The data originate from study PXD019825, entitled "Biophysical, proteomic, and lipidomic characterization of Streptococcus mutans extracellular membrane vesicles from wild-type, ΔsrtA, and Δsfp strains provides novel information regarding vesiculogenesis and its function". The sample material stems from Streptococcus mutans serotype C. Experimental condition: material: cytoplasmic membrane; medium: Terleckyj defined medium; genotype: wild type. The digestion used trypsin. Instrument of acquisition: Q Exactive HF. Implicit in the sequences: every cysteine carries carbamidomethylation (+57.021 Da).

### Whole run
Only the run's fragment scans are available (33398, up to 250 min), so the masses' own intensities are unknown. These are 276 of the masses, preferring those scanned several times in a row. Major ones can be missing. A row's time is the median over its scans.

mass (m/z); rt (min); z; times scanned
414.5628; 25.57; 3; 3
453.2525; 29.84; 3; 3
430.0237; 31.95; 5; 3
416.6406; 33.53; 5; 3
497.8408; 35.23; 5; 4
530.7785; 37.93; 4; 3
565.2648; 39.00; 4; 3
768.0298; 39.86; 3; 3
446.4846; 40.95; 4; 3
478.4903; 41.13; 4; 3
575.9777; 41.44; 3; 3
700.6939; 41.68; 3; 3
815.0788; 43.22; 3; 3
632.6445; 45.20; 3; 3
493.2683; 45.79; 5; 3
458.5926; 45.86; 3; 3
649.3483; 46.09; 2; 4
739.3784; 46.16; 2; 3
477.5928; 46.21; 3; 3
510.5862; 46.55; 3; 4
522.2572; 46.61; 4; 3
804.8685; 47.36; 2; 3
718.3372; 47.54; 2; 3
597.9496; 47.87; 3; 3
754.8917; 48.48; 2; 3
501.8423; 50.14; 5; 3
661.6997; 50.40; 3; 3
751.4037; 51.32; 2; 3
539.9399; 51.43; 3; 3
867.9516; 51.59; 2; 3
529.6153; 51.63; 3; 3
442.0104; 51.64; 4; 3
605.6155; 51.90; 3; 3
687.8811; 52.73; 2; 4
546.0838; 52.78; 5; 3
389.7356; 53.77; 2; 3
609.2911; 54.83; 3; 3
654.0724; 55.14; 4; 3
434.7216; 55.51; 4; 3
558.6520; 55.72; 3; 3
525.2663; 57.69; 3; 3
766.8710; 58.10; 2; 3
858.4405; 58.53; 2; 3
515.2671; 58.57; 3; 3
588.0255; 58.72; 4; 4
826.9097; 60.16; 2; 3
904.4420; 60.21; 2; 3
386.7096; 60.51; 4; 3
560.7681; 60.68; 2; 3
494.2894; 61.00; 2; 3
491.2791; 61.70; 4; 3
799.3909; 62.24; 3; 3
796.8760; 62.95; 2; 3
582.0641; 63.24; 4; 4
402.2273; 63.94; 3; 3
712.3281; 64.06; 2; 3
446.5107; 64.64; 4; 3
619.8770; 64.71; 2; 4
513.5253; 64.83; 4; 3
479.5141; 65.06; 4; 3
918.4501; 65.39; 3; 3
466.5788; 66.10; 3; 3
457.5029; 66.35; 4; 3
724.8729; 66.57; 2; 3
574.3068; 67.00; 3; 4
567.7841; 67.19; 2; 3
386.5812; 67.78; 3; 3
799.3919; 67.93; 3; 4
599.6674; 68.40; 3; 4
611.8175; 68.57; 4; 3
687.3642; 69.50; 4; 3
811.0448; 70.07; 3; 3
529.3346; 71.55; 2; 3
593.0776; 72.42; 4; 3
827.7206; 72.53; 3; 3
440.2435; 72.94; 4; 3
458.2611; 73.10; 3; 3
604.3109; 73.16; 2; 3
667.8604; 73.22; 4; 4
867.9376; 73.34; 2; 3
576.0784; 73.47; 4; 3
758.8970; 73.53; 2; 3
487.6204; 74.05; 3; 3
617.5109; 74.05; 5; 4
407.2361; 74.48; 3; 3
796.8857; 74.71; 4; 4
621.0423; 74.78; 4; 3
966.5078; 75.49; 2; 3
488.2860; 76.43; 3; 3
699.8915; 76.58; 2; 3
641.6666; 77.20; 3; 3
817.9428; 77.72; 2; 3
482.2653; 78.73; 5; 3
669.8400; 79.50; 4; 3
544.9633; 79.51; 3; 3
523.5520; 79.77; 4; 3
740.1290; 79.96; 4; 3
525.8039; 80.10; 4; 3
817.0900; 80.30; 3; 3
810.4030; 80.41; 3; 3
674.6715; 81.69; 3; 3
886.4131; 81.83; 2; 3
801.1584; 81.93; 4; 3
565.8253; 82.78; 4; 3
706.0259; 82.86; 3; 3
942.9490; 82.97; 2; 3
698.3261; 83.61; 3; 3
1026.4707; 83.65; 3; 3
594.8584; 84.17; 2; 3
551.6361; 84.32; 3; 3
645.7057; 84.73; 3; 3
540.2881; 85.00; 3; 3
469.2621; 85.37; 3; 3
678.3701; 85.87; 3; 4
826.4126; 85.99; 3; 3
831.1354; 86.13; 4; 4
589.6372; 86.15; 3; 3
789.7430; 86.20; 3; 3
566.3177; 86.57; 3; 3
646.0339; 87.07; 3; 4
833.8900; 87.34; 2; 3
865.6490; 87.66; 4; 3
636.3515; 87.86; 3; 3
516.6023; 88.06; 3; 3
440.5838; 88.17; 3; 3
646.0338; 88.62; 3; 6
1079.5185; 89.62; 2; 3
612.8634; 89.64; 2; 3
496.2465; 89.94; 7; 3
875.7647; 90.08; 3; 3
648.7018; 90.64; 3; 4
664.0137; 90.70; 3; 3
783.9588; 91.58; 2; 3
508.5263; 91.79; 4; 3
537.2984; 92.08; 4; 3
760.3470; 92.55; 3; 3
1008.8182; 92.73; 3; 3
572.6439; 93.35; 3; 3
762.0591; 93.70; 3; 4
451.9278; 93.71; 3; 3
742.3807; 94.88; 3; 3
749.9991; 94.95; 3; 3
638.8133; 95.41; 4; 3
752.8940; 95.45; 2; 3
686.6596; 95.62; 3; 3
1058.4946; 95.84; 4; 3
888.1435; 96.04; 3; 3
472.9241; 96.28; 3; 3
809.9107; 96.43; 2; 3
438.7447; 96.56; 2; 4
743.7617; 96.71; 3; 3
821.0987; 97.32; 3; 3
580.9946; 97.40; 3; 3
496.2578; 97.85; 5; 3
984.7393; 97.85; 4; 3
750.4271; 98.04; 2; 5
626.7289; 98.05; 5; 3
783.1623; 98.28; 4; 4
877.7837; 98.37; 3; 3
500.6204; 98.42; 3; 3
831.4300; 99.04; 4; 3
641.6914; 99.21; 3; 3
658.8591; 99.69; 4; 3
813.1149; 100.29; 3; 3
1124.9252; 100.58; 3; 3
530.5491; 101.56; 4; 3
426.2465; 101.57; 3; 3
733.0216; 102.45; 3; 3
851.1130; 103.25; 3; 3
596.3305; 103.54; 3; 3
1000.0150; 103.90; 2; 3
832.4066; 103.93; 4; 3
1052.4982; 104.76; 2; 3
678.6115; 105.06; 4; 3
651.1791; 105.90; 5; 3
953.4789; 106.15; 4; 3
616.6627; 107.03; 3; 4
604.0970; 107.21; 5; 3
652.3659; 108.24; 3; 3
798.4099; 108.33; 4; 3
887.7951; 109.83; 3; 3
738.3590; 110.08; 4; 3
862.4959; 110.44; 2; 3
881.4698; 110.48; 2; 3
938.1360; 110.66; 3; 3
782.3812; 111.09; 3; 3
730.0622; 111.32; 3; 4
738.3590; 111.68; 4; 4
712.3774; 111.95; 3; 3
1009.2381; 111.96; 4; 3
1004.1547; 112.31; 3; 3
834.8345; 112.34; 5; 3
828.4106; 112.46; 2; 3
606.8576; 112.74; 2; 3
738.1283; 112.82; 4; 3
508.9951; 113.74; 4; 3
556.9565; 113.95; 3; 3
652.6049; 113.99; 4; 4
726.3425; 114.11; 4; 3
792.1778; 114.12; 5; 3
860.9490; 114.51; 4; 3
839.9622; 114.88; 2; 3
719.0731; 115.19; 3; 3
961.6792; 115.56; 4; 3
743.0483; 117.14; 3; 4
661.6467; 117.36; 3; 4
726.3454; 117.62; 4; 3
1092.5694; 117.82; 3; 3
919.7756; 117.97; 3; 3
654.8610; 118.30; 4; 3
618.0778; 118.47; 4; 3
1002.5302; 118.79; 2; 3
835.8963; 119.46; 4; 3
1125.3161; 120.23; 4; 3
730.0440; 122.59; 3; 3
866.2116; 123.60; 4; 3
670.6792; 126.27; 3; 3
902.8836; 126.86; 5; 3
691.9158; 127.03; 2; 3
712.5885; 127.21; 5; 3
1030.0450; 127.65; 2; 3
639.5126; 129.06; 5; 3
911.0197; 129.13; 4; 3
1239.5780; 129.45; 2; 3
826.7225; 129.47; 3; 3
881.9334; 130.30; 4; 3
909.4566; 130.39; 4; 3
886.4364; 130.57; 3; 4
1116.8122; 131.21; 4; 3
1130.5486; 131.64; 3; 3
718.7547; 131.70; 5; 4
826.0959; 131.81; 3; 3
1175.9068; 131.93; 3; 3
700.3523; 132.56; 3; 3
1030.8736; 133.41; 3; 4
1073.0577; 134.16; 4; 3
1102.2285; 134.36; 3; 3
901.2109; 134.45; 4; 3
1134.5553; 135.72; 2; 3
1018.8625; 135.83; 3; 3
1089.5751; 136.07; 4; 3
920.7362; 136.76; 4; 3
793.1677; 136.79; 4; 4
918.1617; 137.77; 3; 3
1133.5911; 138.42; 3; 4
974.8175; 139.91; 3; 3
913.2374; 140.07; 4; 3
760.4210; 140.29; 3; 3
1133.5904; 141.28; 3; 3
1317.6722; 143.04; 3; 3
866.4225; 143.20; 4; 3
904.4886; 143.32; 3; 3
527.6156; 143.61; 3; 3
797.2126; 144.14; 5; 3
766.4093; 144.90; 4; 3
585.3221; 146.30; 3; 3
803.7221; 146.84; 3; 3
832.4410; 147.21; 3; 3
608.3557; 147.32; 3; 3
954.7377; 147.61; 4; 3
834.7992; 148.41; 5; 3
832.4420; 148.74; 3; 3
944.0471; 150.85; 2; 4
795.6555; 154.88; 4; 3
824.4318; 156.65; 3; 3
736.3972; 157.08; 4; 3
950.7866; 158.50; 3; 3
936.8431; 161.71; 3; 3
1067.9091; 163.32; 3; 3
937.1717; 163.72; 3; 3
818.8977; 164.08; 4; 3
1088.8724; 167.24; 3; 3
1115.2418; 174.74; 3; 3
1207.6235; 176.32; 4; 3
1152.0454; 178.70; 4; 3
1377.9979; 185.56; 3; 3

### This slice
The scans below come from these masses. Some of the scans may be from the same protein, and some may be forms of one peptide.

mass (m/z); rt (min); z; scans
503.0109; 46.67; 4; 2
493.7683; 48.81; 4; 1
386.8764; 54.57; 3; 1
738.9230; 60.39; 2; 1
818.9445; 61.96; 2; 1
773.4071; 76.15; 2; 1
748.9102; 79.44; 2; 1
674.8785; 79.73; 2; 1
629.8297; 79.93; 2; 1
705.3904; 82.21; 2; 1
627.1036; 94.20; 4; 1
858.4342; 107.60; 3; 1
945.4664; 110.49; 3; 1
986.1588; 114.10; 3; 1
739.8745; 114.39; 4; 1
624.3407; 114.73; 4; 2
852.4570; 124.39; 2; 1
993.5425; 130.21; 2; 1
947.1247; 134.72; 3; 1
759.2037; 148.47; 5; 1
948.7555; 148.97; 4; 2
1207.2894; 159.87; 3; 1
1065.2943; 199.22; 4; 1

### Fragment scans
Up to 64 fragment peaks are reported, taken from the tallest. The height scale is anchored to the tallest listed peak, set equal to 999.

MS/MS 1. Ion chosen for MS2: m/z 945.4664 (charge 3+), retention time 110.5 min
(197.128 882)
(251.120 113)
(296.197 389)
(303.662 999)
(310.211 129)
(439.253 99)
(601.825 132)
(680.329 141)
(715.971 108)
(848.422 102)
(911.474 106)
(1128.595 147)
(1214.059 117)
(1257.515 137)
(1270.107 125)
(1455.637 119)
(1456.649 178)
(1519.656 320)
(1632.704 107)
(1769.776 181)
Best hit: VPVIETGVGNVHIYVDEFADLDM(+15.99)ASK (confidence 90%)
From: Gamma-glutamyl phosphate reductase (proA, Q8DVM9)
Ions assigned:
197.128 → b2
296.197 → b3
310.211 → internal-PVI
439.253 → internal-PVIE
601.825 → b12++
680.329 → y6
911.474 → b17++
1257.515 → y11
1270.107 → y23++
1519.656 → y13
1769.776 → y15

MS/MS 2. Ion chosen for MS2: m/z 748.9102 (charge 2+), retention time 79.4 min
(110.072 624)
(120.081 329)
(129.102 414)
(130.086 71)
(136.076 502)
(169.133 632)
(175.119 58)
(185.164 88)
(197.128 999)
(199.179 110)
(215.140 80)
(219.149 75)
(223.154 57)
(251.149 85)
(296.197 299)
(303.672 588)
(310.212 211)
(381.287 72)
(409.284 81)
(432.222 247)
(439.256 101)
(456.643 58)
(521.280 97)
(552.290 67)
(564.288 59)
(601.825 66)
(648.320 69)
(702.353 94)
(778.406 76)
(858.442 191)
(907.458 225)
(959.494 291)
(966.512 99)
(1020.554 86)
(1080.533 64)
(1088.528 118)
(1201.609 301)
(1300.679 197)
Compared with scan 1, this peptide measures about 1337.57 Da lighter. The peaks in common include scan 1's b2, b3 and b12++.
Best hit: VPVIETGVGNVHIY (confidence 99%)
From: Gamma-glutamyl phosphate reductase (proA, Q8DVM9)
Ions assigned:
110.072 → immonium H
136.076 → immonium Y
169.133 → a2
197.128 → b2
223.154 → internal-HI-CO
251.149 → internal-HI
296.197 → b3
310.212 → internal-PVI
381.287 → a4
409.284 → b4
432.222 → y3
439.256 → internal-PVIE
601.825 → b12++
702.353 → y6
858.442 → y8
959.494 → y9
966.512 → b10
1088.528 → y10
1201.609 → y11
1300.679 → y12

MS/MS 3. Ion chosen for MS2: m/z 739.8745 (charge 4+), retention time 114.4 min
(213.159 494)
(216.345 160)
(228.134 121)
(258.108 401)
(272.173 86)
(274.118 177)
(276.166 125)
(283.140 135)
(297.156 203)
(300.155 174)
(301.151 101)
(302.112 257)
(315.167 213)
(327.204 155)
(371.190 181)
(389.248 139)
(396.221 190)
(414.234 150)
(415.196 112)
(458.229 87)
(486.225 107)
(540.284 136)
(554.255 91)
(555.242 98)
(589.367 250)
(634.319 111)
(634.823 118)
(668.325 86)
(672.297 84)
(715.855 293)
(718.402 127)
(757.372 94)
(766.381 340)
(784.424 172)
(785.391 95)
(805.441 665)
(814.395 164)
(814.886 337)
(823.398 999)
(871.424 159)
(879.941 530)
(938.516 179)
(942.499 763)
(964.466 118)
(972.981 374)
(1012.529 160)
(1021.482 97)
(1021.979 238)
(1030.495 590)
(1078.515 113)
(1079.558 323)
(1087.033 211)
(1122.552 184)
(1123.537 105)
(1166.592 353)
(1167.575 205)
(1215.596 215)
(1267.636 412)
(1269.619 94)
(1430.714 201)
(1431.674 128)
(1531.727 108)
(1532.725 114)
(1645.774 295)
Best hit: IVNSLGEAIDWINTYTSHHSESIITR (confidence 99%)
From: Gamma-glutamyl phosphate reductase (proA, Q8DVM9)
Ions assigned:
213.159 → b2
228.134 → internal-IN
258.108 → internal-GEA
274.118 → internal-DW-CO
276.166 → y2
283.140 → internal-VNS-H2O
297.156 → internal-NSL-H2O
300.155 → internal-LGE
301.151 → internal-VNS
302.112 → internal-DW
315.167 → internal-NSL
327.204 → b3
371.190 → internal-LGEA
389.248 → y3
396.221 → b4-H2O
414.234 → b4
415.196 → internal-IDW
540.284 → y9++
589.367 → y5
634.319 → y11++
634.823 → y11++ M+1
715.855 → y12++
718.402 → y6
757.372 → y13-H2O++
766.381 → y13++
784.424 → b8
805.441 → y7
814.395 → y14-H2O++
814.886 → y14-NH3++
823.398 → y14++
871.424 → y15-NH3++
879.941 → y15++
942.499 → y8
964.466 → y16-NH3++
972.981 → y16++
1012.529 → b10
1021.482 → y17-H2O++
1021.979 → y17-NH3++
1030.495 → y17++
1078.515 → y18-NH3++
1079.558 → y9
1087.033 → y18++
1122.552 → y19++
1166.592 → y10
1215.596 → y21++
1267.636 → y11
1430.714 → y12
1645.774 → y14

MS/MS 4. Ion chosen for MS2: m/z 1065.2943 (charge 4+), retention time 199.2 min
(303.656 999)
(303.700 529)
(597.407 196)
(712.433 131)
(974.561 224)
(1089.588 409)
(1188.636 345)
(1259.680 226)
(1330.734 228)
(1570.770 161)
Best hit: TLASFGLDENAVQLVEDTSHEVAKELMAAVDYVDVLIPR (confidence 60%)
From: Gamma-glutamyl phosphate reductase (proA, Q8DVM9), if the peptide is right
Ions assigned:
597.407 → y5
712.433 → y6
974.561 → y8
1089.588 → y9
1259.680 → y11
1330.734 → y12

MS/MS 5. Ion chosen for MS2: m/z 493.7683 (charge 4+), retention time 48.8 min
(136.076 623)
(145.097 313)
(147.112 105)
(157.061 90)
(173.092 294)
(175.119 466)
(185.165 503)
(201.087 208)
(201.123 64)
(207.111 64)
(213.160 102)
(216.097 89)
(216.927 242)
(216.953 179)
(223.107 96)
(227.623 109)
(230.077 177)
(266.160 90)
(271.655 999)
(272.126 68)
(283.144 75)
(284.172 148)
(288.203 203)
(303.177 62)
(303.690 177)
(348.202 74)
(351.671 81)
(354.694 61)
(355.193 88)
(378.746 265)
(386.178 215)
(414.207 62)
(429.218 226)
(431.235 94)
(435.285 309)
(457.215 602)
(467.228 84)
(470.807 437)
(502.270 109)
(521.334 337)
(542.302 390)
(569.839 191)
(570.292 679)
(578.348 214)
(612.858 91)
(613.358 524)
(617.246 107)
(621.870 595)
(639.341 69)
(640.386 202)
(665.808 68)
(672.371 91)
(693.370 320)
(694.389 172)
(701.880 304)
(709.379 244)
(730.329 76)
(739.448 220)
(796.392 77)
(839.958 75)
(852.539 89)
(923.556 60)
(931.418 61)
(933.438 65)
Best hit: GGRDAICSNTALVNVIRR (confidence 99%)
From: Gamma-glutamyl phosphate reductase (proA, Q8DVM9)
Ions assigned:
145.097 → internal-TA-CO
173.092 → internal-TA
175.119 → y1
185.165 → internal-LV-CO
213.160 → internal-LV
216.097 → internal-NT
378.746 → y6++
386.178 → b4
429.218 → a5
435.285 → y7++
457.215 → b5
470.807 → y8++
521.334 → y9++
542.302 → a6
569.839 → y10-NH3++
570.292 → b6
578.348 → y10++
612.858 → y11-H2O++
613.358 → y11-NH3++
621.870 → y11++
640.386 → y5-NH3
693.370 → y12-NH3++
701.880 → y12++
730.329 → b7
739.448 → y6-NH3
852.539 → y7-NH3
931.418 → b9

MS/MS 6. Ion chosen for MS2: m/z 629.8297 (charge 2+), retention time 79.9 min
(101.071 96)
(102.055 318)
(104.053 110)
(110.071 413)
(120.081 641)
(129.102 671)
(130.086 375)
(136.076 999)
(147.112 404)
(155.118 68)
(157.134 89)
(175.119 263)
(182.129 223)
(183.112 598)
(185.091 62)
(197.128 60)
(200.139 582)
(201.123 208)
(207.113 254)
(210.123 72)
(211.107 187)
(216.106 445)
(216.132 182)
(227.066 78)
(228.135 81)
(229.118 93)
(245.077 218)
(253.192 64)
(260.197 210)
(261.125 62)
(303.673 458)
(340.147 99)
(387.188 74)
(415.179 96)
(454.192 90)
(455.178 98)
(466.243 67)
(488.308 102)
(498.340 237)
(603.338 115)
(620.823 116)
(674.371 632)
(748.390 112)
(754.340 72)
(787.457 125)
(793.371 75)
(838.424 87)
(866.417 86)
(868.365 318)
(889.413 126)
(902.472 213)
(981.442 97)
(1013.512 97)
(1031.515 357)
Best hit: QVEDIADDLLK (confidence 99%)
From: Transcription-repair-coupling factor (mfd, A0AAX1K1B6)
Ions assigned:
101.071 → a1
102.055 → immonium E
129.102 → y1-H2O
130.086 → y1-NH3
147.112 → y1
200.139 → a2
210.123 → b2-H2O
211.107 → b2-NH3
228.135 → b2
260.197 → y2
340.147 → b3-NH3
415.179 → internal-DIAD
454.192 → b4-H2O
455.178 → b4-NH3
488.308 → y4
603.338 → y5
620.823 → parent-H2O++
674.371 → y6
754.340 → b7-NH3
787.457 → y7
868.365 → b8-H2O
902.472 → y8
981.442 → b9-H2O
1013.512 → y9-H2O
1031.515 → y9

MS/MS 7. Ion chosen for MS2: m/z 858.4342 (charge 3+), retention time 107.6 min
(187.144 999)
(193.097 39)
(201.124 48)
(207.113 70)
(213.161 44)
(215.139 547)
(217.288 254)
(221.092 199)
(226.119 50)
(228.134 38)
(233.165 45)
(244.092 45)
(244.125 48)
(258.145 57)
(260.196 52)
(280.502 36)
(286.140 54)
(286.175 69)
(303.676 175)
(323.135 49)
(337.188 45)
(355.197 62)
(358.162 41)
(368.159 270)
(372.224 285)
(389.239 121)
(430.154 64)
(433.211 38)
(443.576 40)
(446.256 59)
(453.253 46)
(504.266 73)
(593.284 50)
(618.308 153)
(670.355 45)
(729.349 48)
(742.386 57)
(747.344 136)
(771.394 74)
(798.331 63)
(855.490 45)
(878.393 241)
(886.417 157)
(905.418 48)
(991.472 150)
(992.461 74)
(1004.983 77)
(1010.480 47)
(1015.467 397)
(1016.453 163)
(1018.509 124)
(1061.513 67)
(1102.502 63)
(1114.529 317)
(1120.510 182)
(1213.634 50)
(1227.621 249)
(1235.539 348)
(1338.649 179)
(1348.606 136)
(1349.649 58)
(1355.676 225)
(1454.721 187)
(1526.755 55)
Best hit: TLASFGLDENAVQLVEDTSHEVAK (confidence 90%)
From: Gamma-glutamyl phosphate reductase (proA, Q8DVM9)
Ions assigned:
187.144 → a2
201.124 → y2-NH3
215.139 → b2
228.134 → internal-VQ
244.092 → internal-EN
286.140 → internal-GLD
286.175 → b3
355.197 → b4-H2O
358.162 → internal-LDE
430.154 → internal-DENA
446.256 → y4
670.355 → y6
771.394 → y7
886.417 → y8
1015.467 → y9
1018.509 → y19-H2O++
1102.502 → b11-NH3
1114.529 → y10
1120.510 → b21-NH3++
1227.621 → y11
1338.649 → y12-NH3
1355.676 → y12
1454.721 → y13

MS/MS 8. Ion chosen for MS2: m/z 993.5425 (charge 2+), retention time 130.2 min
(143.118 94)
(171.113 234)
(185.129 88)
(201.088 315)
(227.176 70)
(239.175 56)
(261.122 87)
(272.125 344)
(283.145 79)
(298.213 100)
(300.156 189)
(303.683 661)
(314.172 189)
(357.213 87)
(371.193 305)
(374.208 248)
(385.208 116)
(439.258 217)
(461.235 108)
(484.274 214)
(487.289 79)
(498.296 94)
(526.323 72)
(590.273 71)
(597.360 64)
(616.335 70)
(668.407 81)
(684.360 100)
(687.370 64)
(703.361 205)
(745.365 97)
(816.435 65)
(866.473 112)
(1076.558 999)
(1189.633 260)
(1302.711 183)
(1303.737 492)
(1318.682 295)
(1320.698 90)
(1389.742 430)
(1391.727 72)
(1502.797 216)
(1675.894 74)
Best hit: VAEALLAELPYILEENAK (confidence 99%)
From: Gamma-glutamyl phosphate reductase (proA, Q8DVM9)
Ions assigned:
143.118 → a2
171.113 → b2
185.129 → internal-AL
201.088 → internal-AE
227.176 → internal-LL
261.122 → internal-PY
272.125 → internal-AEA
298.213 → internal-ALL
300.156 → b3
314.172 → internal-EAL
371.193 → b4
374.208 → internal-LPY
385.208 → internal-AEAL
461.235 → y4
484.274 → b5
487.289 → internal-LPYI
590.273 → y5
597.360 → b6
616.335 → internal-PYILE
668.407 → b7
703.361 → y6
816.435 → y7
1076.558 → y9
1189.633 → y10
1318.682 → y11
1389.742 → y12
1502.797 → y13

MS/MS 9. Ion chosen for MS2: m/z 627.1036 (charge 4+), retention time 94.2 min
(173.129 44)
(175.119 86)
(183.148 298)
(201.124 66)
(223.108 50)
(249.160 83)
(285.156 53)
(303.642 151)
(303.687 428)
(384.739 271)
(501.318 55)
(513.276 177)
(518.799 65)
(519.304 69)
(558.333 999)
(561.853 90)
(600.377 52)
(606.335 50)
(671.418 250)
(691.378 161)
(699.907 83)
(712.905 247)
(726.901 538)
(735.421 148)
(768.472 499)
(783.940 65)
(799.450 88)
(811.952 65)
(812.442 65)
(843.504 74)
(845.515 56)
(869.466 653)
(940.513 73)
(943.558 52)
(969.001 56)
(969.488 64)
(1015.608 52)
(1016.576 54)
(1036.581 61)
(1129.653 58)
Best hit: RLQDIASGVRDVAALGDPIGQVVR (confidence 90%)
From: Gamma-glutamyl phosphate reductase (proA, Q8DVM9)
Ions assigned:
175.119 → y1
285.156 → internal-GQV
384.739 → y7++
501.318 → y4
513.276 → b4
518.799 → y10-NH3++
519.304 → y10-NH3++ M+1
558.333 → y5
606.335 → b11++
671.418 → y6
691.378 → b13++
726.901 → b14++
768.472 → y7
811.952 → b16++
869.466 → b17++
940.513 → b9
1036.581 → y10-NH3

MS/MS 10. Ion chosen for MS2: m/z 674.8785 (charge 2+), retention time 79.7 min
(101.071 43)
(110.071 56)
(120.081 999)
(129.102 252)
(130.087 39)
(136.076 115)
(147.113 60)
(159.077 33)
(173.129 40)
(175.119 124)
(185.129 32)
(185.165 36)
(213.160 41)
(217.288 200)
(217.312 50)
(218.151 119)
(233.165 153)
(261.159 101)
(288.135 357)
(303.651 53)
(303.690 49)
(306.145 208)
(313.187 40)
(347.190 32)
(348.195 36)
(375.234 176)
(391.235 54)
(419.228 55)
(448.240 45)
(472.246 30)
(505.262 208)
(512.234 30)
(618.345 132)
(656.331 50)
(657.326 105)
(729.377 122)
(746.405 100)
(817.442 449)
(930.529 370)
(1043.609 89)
Best hit: ASFLLAQLGTEAK (confidence 99%)
From: Gamma-glutamyl phosphate reductase (proA, Q8DVM9)
Ions assigned:
101.071 → immonium Q
120.081 → immonium F
129.102 → y1-H2O
130.087 → y1-NH3
147.113 → y1
159.077 → b2
185.129 → internal-LA
218.151 → y2
233.165 → internal-FL-CO
261.159 → internal-FL
288.135 → b3-H2O
306.145 → b3
313.187 → internal-LAQ
347.190 → y3
391.235 → a4
419.228 → b4
448.240 → y4
505.262 → y5
618.345 → y6
729.377 → y7-NH3
746.405 → y7
817.442 → y8
930.529 → y9
1043.609 → y10

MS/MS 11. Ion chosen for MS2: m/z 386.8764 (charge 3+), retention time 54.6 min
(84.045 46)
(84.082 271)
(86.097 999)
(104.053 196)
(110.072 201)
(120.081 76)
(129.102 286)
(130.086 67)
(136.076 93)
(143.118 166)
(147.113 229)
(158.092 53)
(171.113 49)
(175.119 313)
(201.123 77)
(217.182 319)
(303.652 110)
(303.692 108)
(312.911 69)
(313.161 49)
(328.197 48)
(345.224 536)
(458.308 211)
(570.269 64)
Best hit: TLHMSMLGIR (confidence 90%)
From: Transcription-repair-coupling factor (mfd, A0AAX1K1B6)
Ions assigned:
86.097 → immonium L/I
104.053 → immonium M
110.072 → immonium H
143.118 → internal-LG-CO
158.092 → y1-NH3
171.113 → internal-LG
175.119 → y1
328.197 → y3-NH3
345.224 → y3
458.308 → y4
570.269 → b5

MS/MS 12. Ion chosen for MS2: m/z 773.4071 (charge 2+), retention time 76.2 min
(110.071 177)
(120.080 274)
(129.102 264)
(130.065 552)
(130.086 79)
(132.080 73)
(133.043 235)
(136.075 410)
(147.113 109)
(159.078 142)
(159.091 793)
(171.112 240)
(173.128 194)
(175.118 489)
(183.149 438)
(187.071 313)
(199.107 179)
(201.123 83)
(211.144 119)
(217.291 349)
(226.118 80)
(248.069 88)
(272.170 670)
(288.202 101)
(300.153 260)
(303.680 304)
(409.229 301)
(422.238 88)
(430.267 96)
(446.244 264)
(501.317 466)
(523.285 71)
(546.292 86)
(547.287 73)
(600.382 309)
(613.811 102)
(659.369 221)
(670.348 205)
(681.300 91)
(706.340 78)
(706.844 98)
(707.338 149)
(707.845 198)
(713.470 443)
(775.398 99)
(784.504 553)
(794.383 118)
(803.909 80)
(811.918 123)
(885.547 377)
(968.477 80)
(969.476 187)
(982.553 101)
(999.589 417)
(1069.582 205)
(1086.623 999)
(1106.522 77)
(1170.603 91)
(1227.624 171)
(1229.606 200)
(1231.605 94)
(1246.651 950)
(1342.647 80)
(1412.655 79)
Best hit: DAICSNTALVNVIR (confidence 99%)
From: Gamma-glutamyl phosphate reductase (proA, Q8DVM9)
Ions assigned:
133.043 → immonium C(cam)
159.078 → a2
175.118 → y1
187.071 → b2
288.202 → y2
300.153 → b3
501.317 → y4
600.382 → y5
713.470 → y6
784.504 → y7
885.547 → y8
982.553 → y9-NH3
999.589 → y9
1069.582 → y10-NH3
1086.623 → y10
1246.651 → y11

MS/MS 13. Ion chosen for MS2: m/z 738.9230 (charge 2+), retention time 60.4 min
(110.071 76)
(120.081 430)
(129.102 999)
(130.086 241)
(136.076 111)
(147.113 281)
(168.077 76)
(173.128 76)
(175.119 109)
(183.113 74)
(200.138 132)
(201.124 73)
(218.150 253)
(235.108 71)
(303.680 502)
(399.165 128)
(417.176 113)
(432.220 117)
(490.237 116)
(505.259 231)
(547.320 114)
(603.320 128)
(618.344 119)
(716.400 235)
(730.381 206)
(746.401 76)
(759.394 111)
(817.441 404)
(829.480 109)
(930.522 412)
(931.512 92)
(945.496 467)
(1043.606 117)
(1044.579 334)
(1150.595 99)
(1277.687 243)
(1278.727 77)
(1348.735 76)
Compared with scan 10, this peptide measures about 128.09 Da heavier. The peaks in common include that scan's y1, y2, y5, y6, y7, y8, y9 and y10. Shifted by that mass: scan 10's b4 to 547.320 (b5 here).
Best hit: KASFLLAQLGTEAK (confidence 99%)
From: Gamma-glutamyl phosphate reductase (proA, Q8DVM9)
Ions assigned:
120.081 → immonium F
129.102 → y1-H2O
130.086 → y1-NH3
147.113 → y1
183.113 → b2-NH3
200.138 → b2
201.124 → y2-NH3
218.150 → y2
235.108 → internal-SF
505.259 → y5
547.320 → b5
618.344 → y6
746.401 → y7
817.441 → y8
930.522 → y9
1043.606 → y10
1348.735 → y13

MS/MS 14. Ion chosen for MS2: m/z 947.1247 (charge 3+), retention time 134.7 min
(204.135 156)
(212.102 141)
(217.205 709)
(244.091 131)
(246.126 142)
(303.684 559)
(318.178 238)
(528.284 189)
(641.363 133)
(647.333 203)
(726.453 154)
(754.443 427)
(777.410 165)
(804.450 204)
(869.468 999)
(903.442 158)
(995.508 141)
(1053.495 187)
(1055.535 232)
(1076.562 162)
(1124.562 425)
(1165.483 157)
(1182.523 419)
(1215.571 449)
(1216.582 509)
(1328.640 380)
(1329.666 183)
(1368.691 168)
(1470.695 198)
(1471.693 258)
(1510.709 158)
Best hit: RLEELIDWCIQTVENEYSELNKG via the M+1 peak (confidence 98%)
From: Mini-ribonuclease 3 (mrnC, A0AAX1K2I1)
Ions assigned:
204.135 → y2
244.091 → internal-EN
318.178 → y3
528.284 → b4
641.363 → b5
647.333 → y6
726.453 → a6
754.443 → b6
869.468 → b7
1053.495 → y9
1055.535 → b8
1165.483 → y10-NH3
1182.523 → y10
1215.571 → b9
1216.582 → b9 M+1
1510.709 → y13

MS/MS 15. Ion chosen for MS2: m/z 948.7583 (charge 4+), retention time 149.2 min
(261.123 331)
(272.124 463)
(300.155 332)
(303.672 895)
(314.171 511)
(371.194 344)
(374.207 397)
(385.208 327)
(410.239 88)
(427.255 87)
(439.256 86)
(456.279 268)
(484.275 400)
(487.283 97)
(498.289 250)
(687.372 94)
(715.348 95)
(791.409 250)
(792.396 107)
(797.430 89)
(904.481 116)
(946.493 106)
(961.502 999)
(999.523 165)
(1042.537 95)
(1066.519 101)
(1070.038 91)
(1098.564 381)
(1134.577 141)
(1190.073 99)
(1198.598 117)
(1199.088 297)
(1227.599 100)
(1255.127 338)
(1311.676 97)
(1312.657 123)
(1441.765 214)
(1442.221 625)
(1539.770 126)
Compared with scan 8, the neutral mass is about 1805.93 Da heavier. Recurring here: that scan's b3, b4 and b5.
Best hit: VAEALLAELPYILEENAKDVALAQEHGISAIMVDR (confidence 90%)
From: Gamma-glutamyl phosphate reductase (proA, Q8DVM9)
Ions assigned:
261.123 → internal-PY
272.124 → internal-AEA
300.155 → b3
314.171 → internal-EAL
371.194 → b4
374.207 → internal-LPY
385.208 → internal-AEAL
427.255 → internal-EALL
456.279 → a5
484.275 → b5
791.409 → y7
797.430 → b8
904.481 → y8
961.502 → y9
1098.564 → y10
1190.073 → y22-NH3++
1198.598 → y22++
1227.599 → y11
1255.127 → y23++
1311.676 → y24++
1441.765 → y26++
1539.770 → y14

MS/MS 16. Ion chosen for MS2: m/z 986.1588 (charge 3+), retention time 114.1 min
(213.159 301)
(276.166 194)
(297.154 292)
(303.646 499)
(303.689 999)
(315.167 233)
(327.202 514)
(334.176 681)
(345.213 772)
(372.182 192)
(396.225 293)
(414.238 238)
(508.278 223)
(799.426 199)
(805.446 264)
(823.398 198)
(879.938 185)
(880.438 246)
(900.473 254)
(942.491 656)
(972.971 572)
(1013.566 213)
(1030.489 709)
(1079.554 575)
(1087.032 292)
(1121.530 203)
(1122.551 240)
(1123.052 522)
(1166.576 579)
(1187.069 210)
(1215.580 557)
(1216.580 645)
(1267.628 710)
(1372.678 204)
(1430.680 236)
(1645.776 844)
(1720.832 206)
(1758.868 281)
Same neutral mass as scan 3, at another charge and at about the same time. The peaks in common include scan 3's y14, y14++, y15++, y16++, y17++, y18++, y19++ and y21++.
Best hit: IVNSLGEAIDWINTYTSHHSESIITR (confidence 90%)
From: Gamma-glutamyl phosphate reductase (proA, Q8DVM9)
Ions assigned:
213.159 → b2
276.166 → y2
297.154 → internal-NSL-H2O
315.167 → internal-NSL
327.202 → b3
396.225 → b4-H2O
414.238 → b4
805.446 → y7
823.398 → y14++
879.938 → y15++
880.438 → y15++ M+1
942.491 → y8
972.971 → y16++
1030.489 → y17++
1079.554 → y9
1087.032 → y18++
1122.551 → y19++
1123.052 → y19++ M+1
1166.576 → y10
1187.069 → y20++
1215.580 → y21++
1267.628 → y11
1372.678 → y24++
1430.680 → y12
1645.776 → y14
1758.868 → y15

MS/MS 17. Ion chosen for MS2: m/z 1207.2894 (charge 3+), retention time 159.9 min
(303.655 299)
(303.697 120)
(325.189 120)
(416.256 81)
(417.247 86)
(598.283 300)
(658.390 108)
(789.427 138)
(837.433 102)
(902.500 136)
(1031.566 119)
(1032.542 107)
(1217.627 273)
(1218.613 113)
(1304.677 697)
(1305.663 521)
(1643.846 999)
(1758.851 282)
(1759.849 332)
Best hit: unassigned

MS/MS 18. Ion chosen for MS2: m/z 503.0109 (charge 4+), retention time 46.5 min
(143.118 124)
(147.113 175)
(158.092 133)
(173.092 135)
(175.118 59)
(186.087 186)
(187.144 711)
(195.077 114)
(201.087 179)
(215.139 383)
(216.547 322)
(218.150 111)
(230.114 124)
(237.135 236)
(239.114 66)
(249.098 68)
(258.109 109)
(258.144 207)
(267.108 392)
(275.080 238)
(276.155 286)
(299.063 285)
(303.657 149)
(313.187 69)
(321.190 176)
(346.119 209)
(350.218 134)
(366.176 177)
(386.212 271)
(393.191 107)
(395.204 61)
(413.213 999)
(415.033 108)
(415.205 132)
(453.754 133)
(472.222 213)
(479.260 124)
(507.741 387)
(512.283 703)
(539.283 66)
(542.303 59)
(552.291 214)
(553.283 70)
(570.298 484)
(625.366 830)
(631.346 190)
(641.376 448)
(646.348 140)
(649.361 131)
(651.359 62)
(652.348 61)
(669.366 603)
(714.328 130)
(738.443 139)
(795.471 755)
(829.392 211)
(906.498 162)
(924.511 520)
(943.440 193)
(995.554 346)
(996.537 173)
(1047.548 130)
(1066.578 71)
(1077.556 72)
Best hit: TQRPSVCNAAEGLLVHEK (confidence 99%)
From: Gamma-glutamyl phosphate reductase (proA, Q8DVM9)
Ions assigned:
147.113 → y1
158.092 → internal-NA-CO
173.092 → internal-AE-CO
186.087 → internal-NA
201.087 → internal-AE
230.114 → b2
237.135 → internal-VH
239.114 → internal-HE-CO
249.098 → internal-HE-H2O
258.109 → internal-AEG
258.144 → y2-H2O
267.108 → internal-HE
275.080 → internal-CN
276.155 → y2
313.187 → y5++
346.119 → internal-CNA
350.218 → internal-LVH
366.176 → internal-VHE
386.212 → b3
395.204 → y3-H2O
413.213 → y3
415.205 → b7++
453.754 → y8-H2O++
472.222 → b8++
479.260 → internal-LVHE
507.741 → b9++
512.283 → y4
542.303 → a5
552.291 → b5-H2O
570.298 → b5
625.366 → y5
641.376 → a6
651.359 → b6-H2O
652.348 → b6-NH3
669.366 → b6
738.443 → y6
795.471 → y7
829.392 → b7
906.498 → y8-H2O
924.511 → y8
943.440 → b8
995.554 → y9
1066.578 → y10

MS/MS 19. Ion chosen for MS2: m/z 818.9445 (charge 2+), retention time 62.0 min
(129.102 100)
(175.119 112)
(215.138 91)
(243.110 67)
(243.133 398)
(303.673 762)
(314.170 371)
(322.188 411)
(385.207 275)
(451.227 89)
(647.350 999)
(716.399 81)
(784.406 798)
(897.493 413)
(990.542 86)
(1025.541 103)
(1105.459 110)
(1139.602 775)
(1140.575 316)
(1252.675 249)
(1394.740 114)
Best hit: LEAAINQIHPVEFR (confidence 99%)
From: Gamma-glutamyl phosphate reductase (proA, Q8DVM9)
Ions assigned:
175.119 → y1
215.138 → a2
243.110 → internal-NQ
243.133 → b2
314.170 → b3
322.188 → y2
385.207 → b4
451.227 → y3
647.350 → y5
784.406 → y6
897.493 → y7
990.542 → b9
1025.541 → y8
1139.602 → y9
1252.675 → y10
1394.740 → y12

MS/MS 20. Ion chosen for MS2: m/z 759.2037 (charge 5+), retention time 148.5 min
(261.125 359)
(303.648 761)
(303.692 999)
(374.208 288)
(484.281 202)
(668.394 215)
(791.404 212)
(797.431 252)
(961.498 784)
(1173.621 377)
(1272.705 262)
The same neutral mass as scan 15, at another charge. The peaks in common include that scan's b5, b8, y7 and y9.
Best hit: VAEALLAELPYILEENAKDVALAQEHGISAIMVDR (confidence 60%)
From: Gamma-glutamyl phosphate reductase (proA, Q8DVM9), if the peptide is right
Ions assigned:
374.208 → internal-LPY
484.281 → b5
668.394 → b7
791.404 → y7
797.431 → b8
961.498 → y9

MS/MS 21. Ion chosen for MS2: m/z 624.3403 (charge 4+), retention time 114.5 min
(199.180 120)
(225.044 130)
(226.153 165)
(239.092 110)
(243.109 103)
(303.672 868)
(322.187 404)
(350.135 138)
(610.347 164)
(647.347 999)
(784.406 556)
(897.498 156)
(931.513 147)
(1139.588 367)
Against scan 19, the neutral mass is about 857.46 Da heavier. The peaks in common include that scan's y2, y5, y6, y7 and y9.
Best hit: VASDFLPKLEAAINQIHPVEFR (confidence 90%)
From: Gamma-glutamyl phosphate reductase (proA, Q8DVM9)
Ions assigned:
226.153 → internal-PK
243.109 → internal-NQ
322.187 → y2
350.135 → internal-SDF
647.347 → y5
784.406 → y6
897.498 → y7
931.513 → y16++
1139.588 → y9

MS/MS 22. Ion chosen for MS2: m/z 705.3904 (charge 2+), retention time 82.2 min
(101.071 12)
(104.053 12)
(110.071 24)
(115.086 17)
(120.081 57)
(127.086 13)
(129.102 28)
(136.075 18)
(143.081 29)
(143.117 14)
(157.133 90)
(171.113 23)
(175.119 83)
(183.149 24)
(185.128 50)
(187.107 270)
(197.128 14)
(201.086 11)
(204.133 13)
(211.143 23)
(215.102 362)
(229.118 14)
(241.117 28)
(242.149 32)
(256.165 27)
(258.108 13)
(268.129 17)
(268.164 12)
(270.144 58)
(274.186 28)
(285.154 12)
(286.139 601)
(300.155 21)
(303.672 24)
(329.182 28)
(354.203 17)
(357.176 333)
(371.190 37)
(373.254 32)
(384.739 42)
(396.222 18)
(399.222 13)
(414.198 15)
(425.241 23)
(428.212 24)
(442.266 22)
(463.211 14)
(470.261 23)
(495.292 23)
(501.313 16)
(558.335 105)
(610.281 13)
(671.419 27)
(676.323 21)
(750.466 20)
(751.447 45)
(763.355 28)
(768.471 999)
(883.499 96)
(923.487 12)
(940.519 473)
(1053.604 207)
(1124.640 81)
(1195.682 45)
Relative to scan 9, the neutral mass is about 1095.62 Da lighter. Shared peaks include scan 9's y1, y4, y5, y6, y7 and y7++.
Best hit: DVAALGDPIGQVVR (confidence 99%)
From: Gamma-glutamyl phosphate reductase (proA, Q8DVM9)
Ions assigned:
101.071 → immonium Q
115.086 → internal-AA-CO
143.081 → internal-AA
143.117 → internal-VA-CO
157.133 → internal-AL-CO
171.113 → internal-VA
175.119 → y1
183.149 → internal-PI-CO
185.128 → internal-AL
187.107 → a2
211.143 → internal-PI
215.102 → b2
242.149 → internal-VAA
256.165 → internal-AAL
268.129 → b3-H2O
268.164 → internal-PIG
274.186 → y2
285.154 → internal-GQV
286.139 → b3
329.182 → a4
357.176 → b4
373.254 → y3
384.739 → y7++
396.222 → internal-PIGQ
442.266 → a5
470.261 → b5
495.292 → internal-PIGQV
501.313 → y4
558.335 → y5
671.419 → y6
751.447 → y7-NH3
768.471 → y7
883.499 → y8
923.487 → y9-NH3
940.519 → y9
1053.604 → y10
1124.640 → y11
1195.682 → y12

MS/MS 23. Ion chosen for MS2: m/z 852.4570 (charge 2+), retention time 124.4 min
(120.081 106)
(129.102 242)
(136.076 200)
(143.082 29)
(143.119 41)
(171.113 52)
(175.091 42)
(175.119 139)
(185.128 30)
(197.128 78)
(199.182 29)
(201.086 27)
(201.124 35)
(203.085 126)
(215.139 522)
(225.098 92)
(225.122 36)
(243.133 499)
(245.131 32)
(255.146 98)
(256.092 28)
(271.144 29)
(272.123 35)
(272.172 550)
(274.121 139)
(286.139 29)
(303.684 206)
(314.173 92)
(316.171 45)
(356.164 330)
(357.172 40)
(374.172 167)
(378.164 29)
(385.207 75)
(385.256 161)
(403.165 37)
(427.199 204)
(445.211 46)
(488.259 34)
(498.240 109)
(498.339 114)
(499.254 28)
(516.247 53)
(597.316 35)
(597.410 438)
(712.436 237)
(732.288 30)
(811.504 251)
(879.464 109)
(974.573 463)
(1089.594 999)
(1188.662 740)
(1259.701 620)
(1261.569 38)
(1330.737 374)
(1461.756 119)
Best hit: ELMAAVDYVDVLIPR (confidence 99%)
From: Gamma-glutamyl phosphate reductase (proA, Q8DVM9)
Ions assigned:
136.076 → immonium Y
143.082 → internal-AA
143.119 → internal-AV-CO
171.113 → internal-AV
175.091 → internal-MA-CO
175.119 → y1
203.085 → internal-MA
215.139 → a2
225.122 → b2-H2O
243.133 → b2
245.131 → internal-LM
255.146 → y2-NH3
272.172 → y2
274.121 → internal-MAA
286.139 → internal-AVD
314.173 → internal-VDV
316.171 → internal-LMA
356.164 → b3-H2O
374.172 → b3
378.164 → internal-VDY
385.256 → y3
427.199 → b4-H2O
445.211 → b4
498.240 → b5-H2O
498.339 → y4
516.247 → b5
597.410 → y5
712.436 → y6
811.504 → y7
974.573 → y8
1089.594 → y9
1188.662 → y10
1259.701 → y11
1330.737 → y12

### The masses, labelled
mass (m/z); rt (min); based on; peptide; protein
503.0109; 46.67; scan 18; TQRPSVCNAAEGLLVHEK; proA
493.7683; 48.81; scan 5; GGRDAICSNTALVNVIRR; proA
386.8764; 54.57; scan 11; TLHMSMLGIR; mfd
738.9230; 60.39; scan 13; KASFLLAQLGTEAK; proA
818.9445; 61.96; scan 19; LEAAINQIHPVEFR; proA
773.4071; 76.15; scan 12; DAICSNTALVNVIR; proA
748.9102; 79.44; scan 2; VPVIETGVGNVHIY; proA
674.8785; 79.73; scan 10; ASFLLAQLGTEAK; proA
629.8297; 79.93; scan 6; QVEDIADDLLK; mfd
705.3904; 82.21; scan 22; DVAALGDPIGQVVR; proA
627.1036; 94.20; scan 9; RLQDIASGVRDVAALGDPIGQVVR; proA
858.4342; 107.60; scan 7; TLASFGLDENAVQLVEDTSHEVAK; proA
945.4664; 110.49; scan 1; VPVIETGVGNVHIYVDEFADLDM(+15.99)ASK; proA
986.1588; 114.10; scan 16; IVNSLGEAIDWINTYTSHHSESIITR; proA
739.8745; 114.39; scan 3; IVNSLGEAIDWINTYTSHHSESIITR; proA
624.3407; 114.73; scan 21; VASDFLPKLEAAINQIHPVEFR; proA
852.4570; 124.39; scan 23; ELMAAVDYVDVLIPR; proA
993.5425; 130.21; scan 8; VAEALLAELPYILEENAK; proA
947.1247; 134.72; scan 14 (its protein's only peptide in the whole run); RLEELIDWCIQTVENEYSELNKG via the M+1 peak; mrnC (rests on one peptide)
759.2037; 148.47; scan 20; VAEALLAELPYILEENAKDVALAQEHGISAIMVDR (uncertain); proA, if the peptide is right
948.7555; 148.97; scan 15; VAEALLAELPYILEENAKDVALAQEHGISAIMVDR; proA
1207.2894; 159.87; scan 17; not assigned; -
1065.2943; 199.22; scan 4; TLASFGLDENAVQLVEDTSHEVAKELMAAVDYVDVLIPR (uncertain); proA, if the peptide is right

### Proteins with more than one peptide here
- Scans 1, 2, 3, 5, 7, 8, 9, 10, 12, 13, 15, 16, 18, 19, 21, 22 and 23: 16 peptides of Gamma-glutamyl phosphate reductase (proA, Q8DVM9). These scans cover residues 13-26, 33-67, 74-97, 146-202, 217-242, 249-288 and 321-346 of its 416 residues. Scans 4 and 20 may belong here too.
- Scans 6 and 11: 2 peptides of Transcription-repair-coupling factor (mfd, A0AAX1K1B6). These scans cover residues 574-584 and 776-785 of its 1165 residues.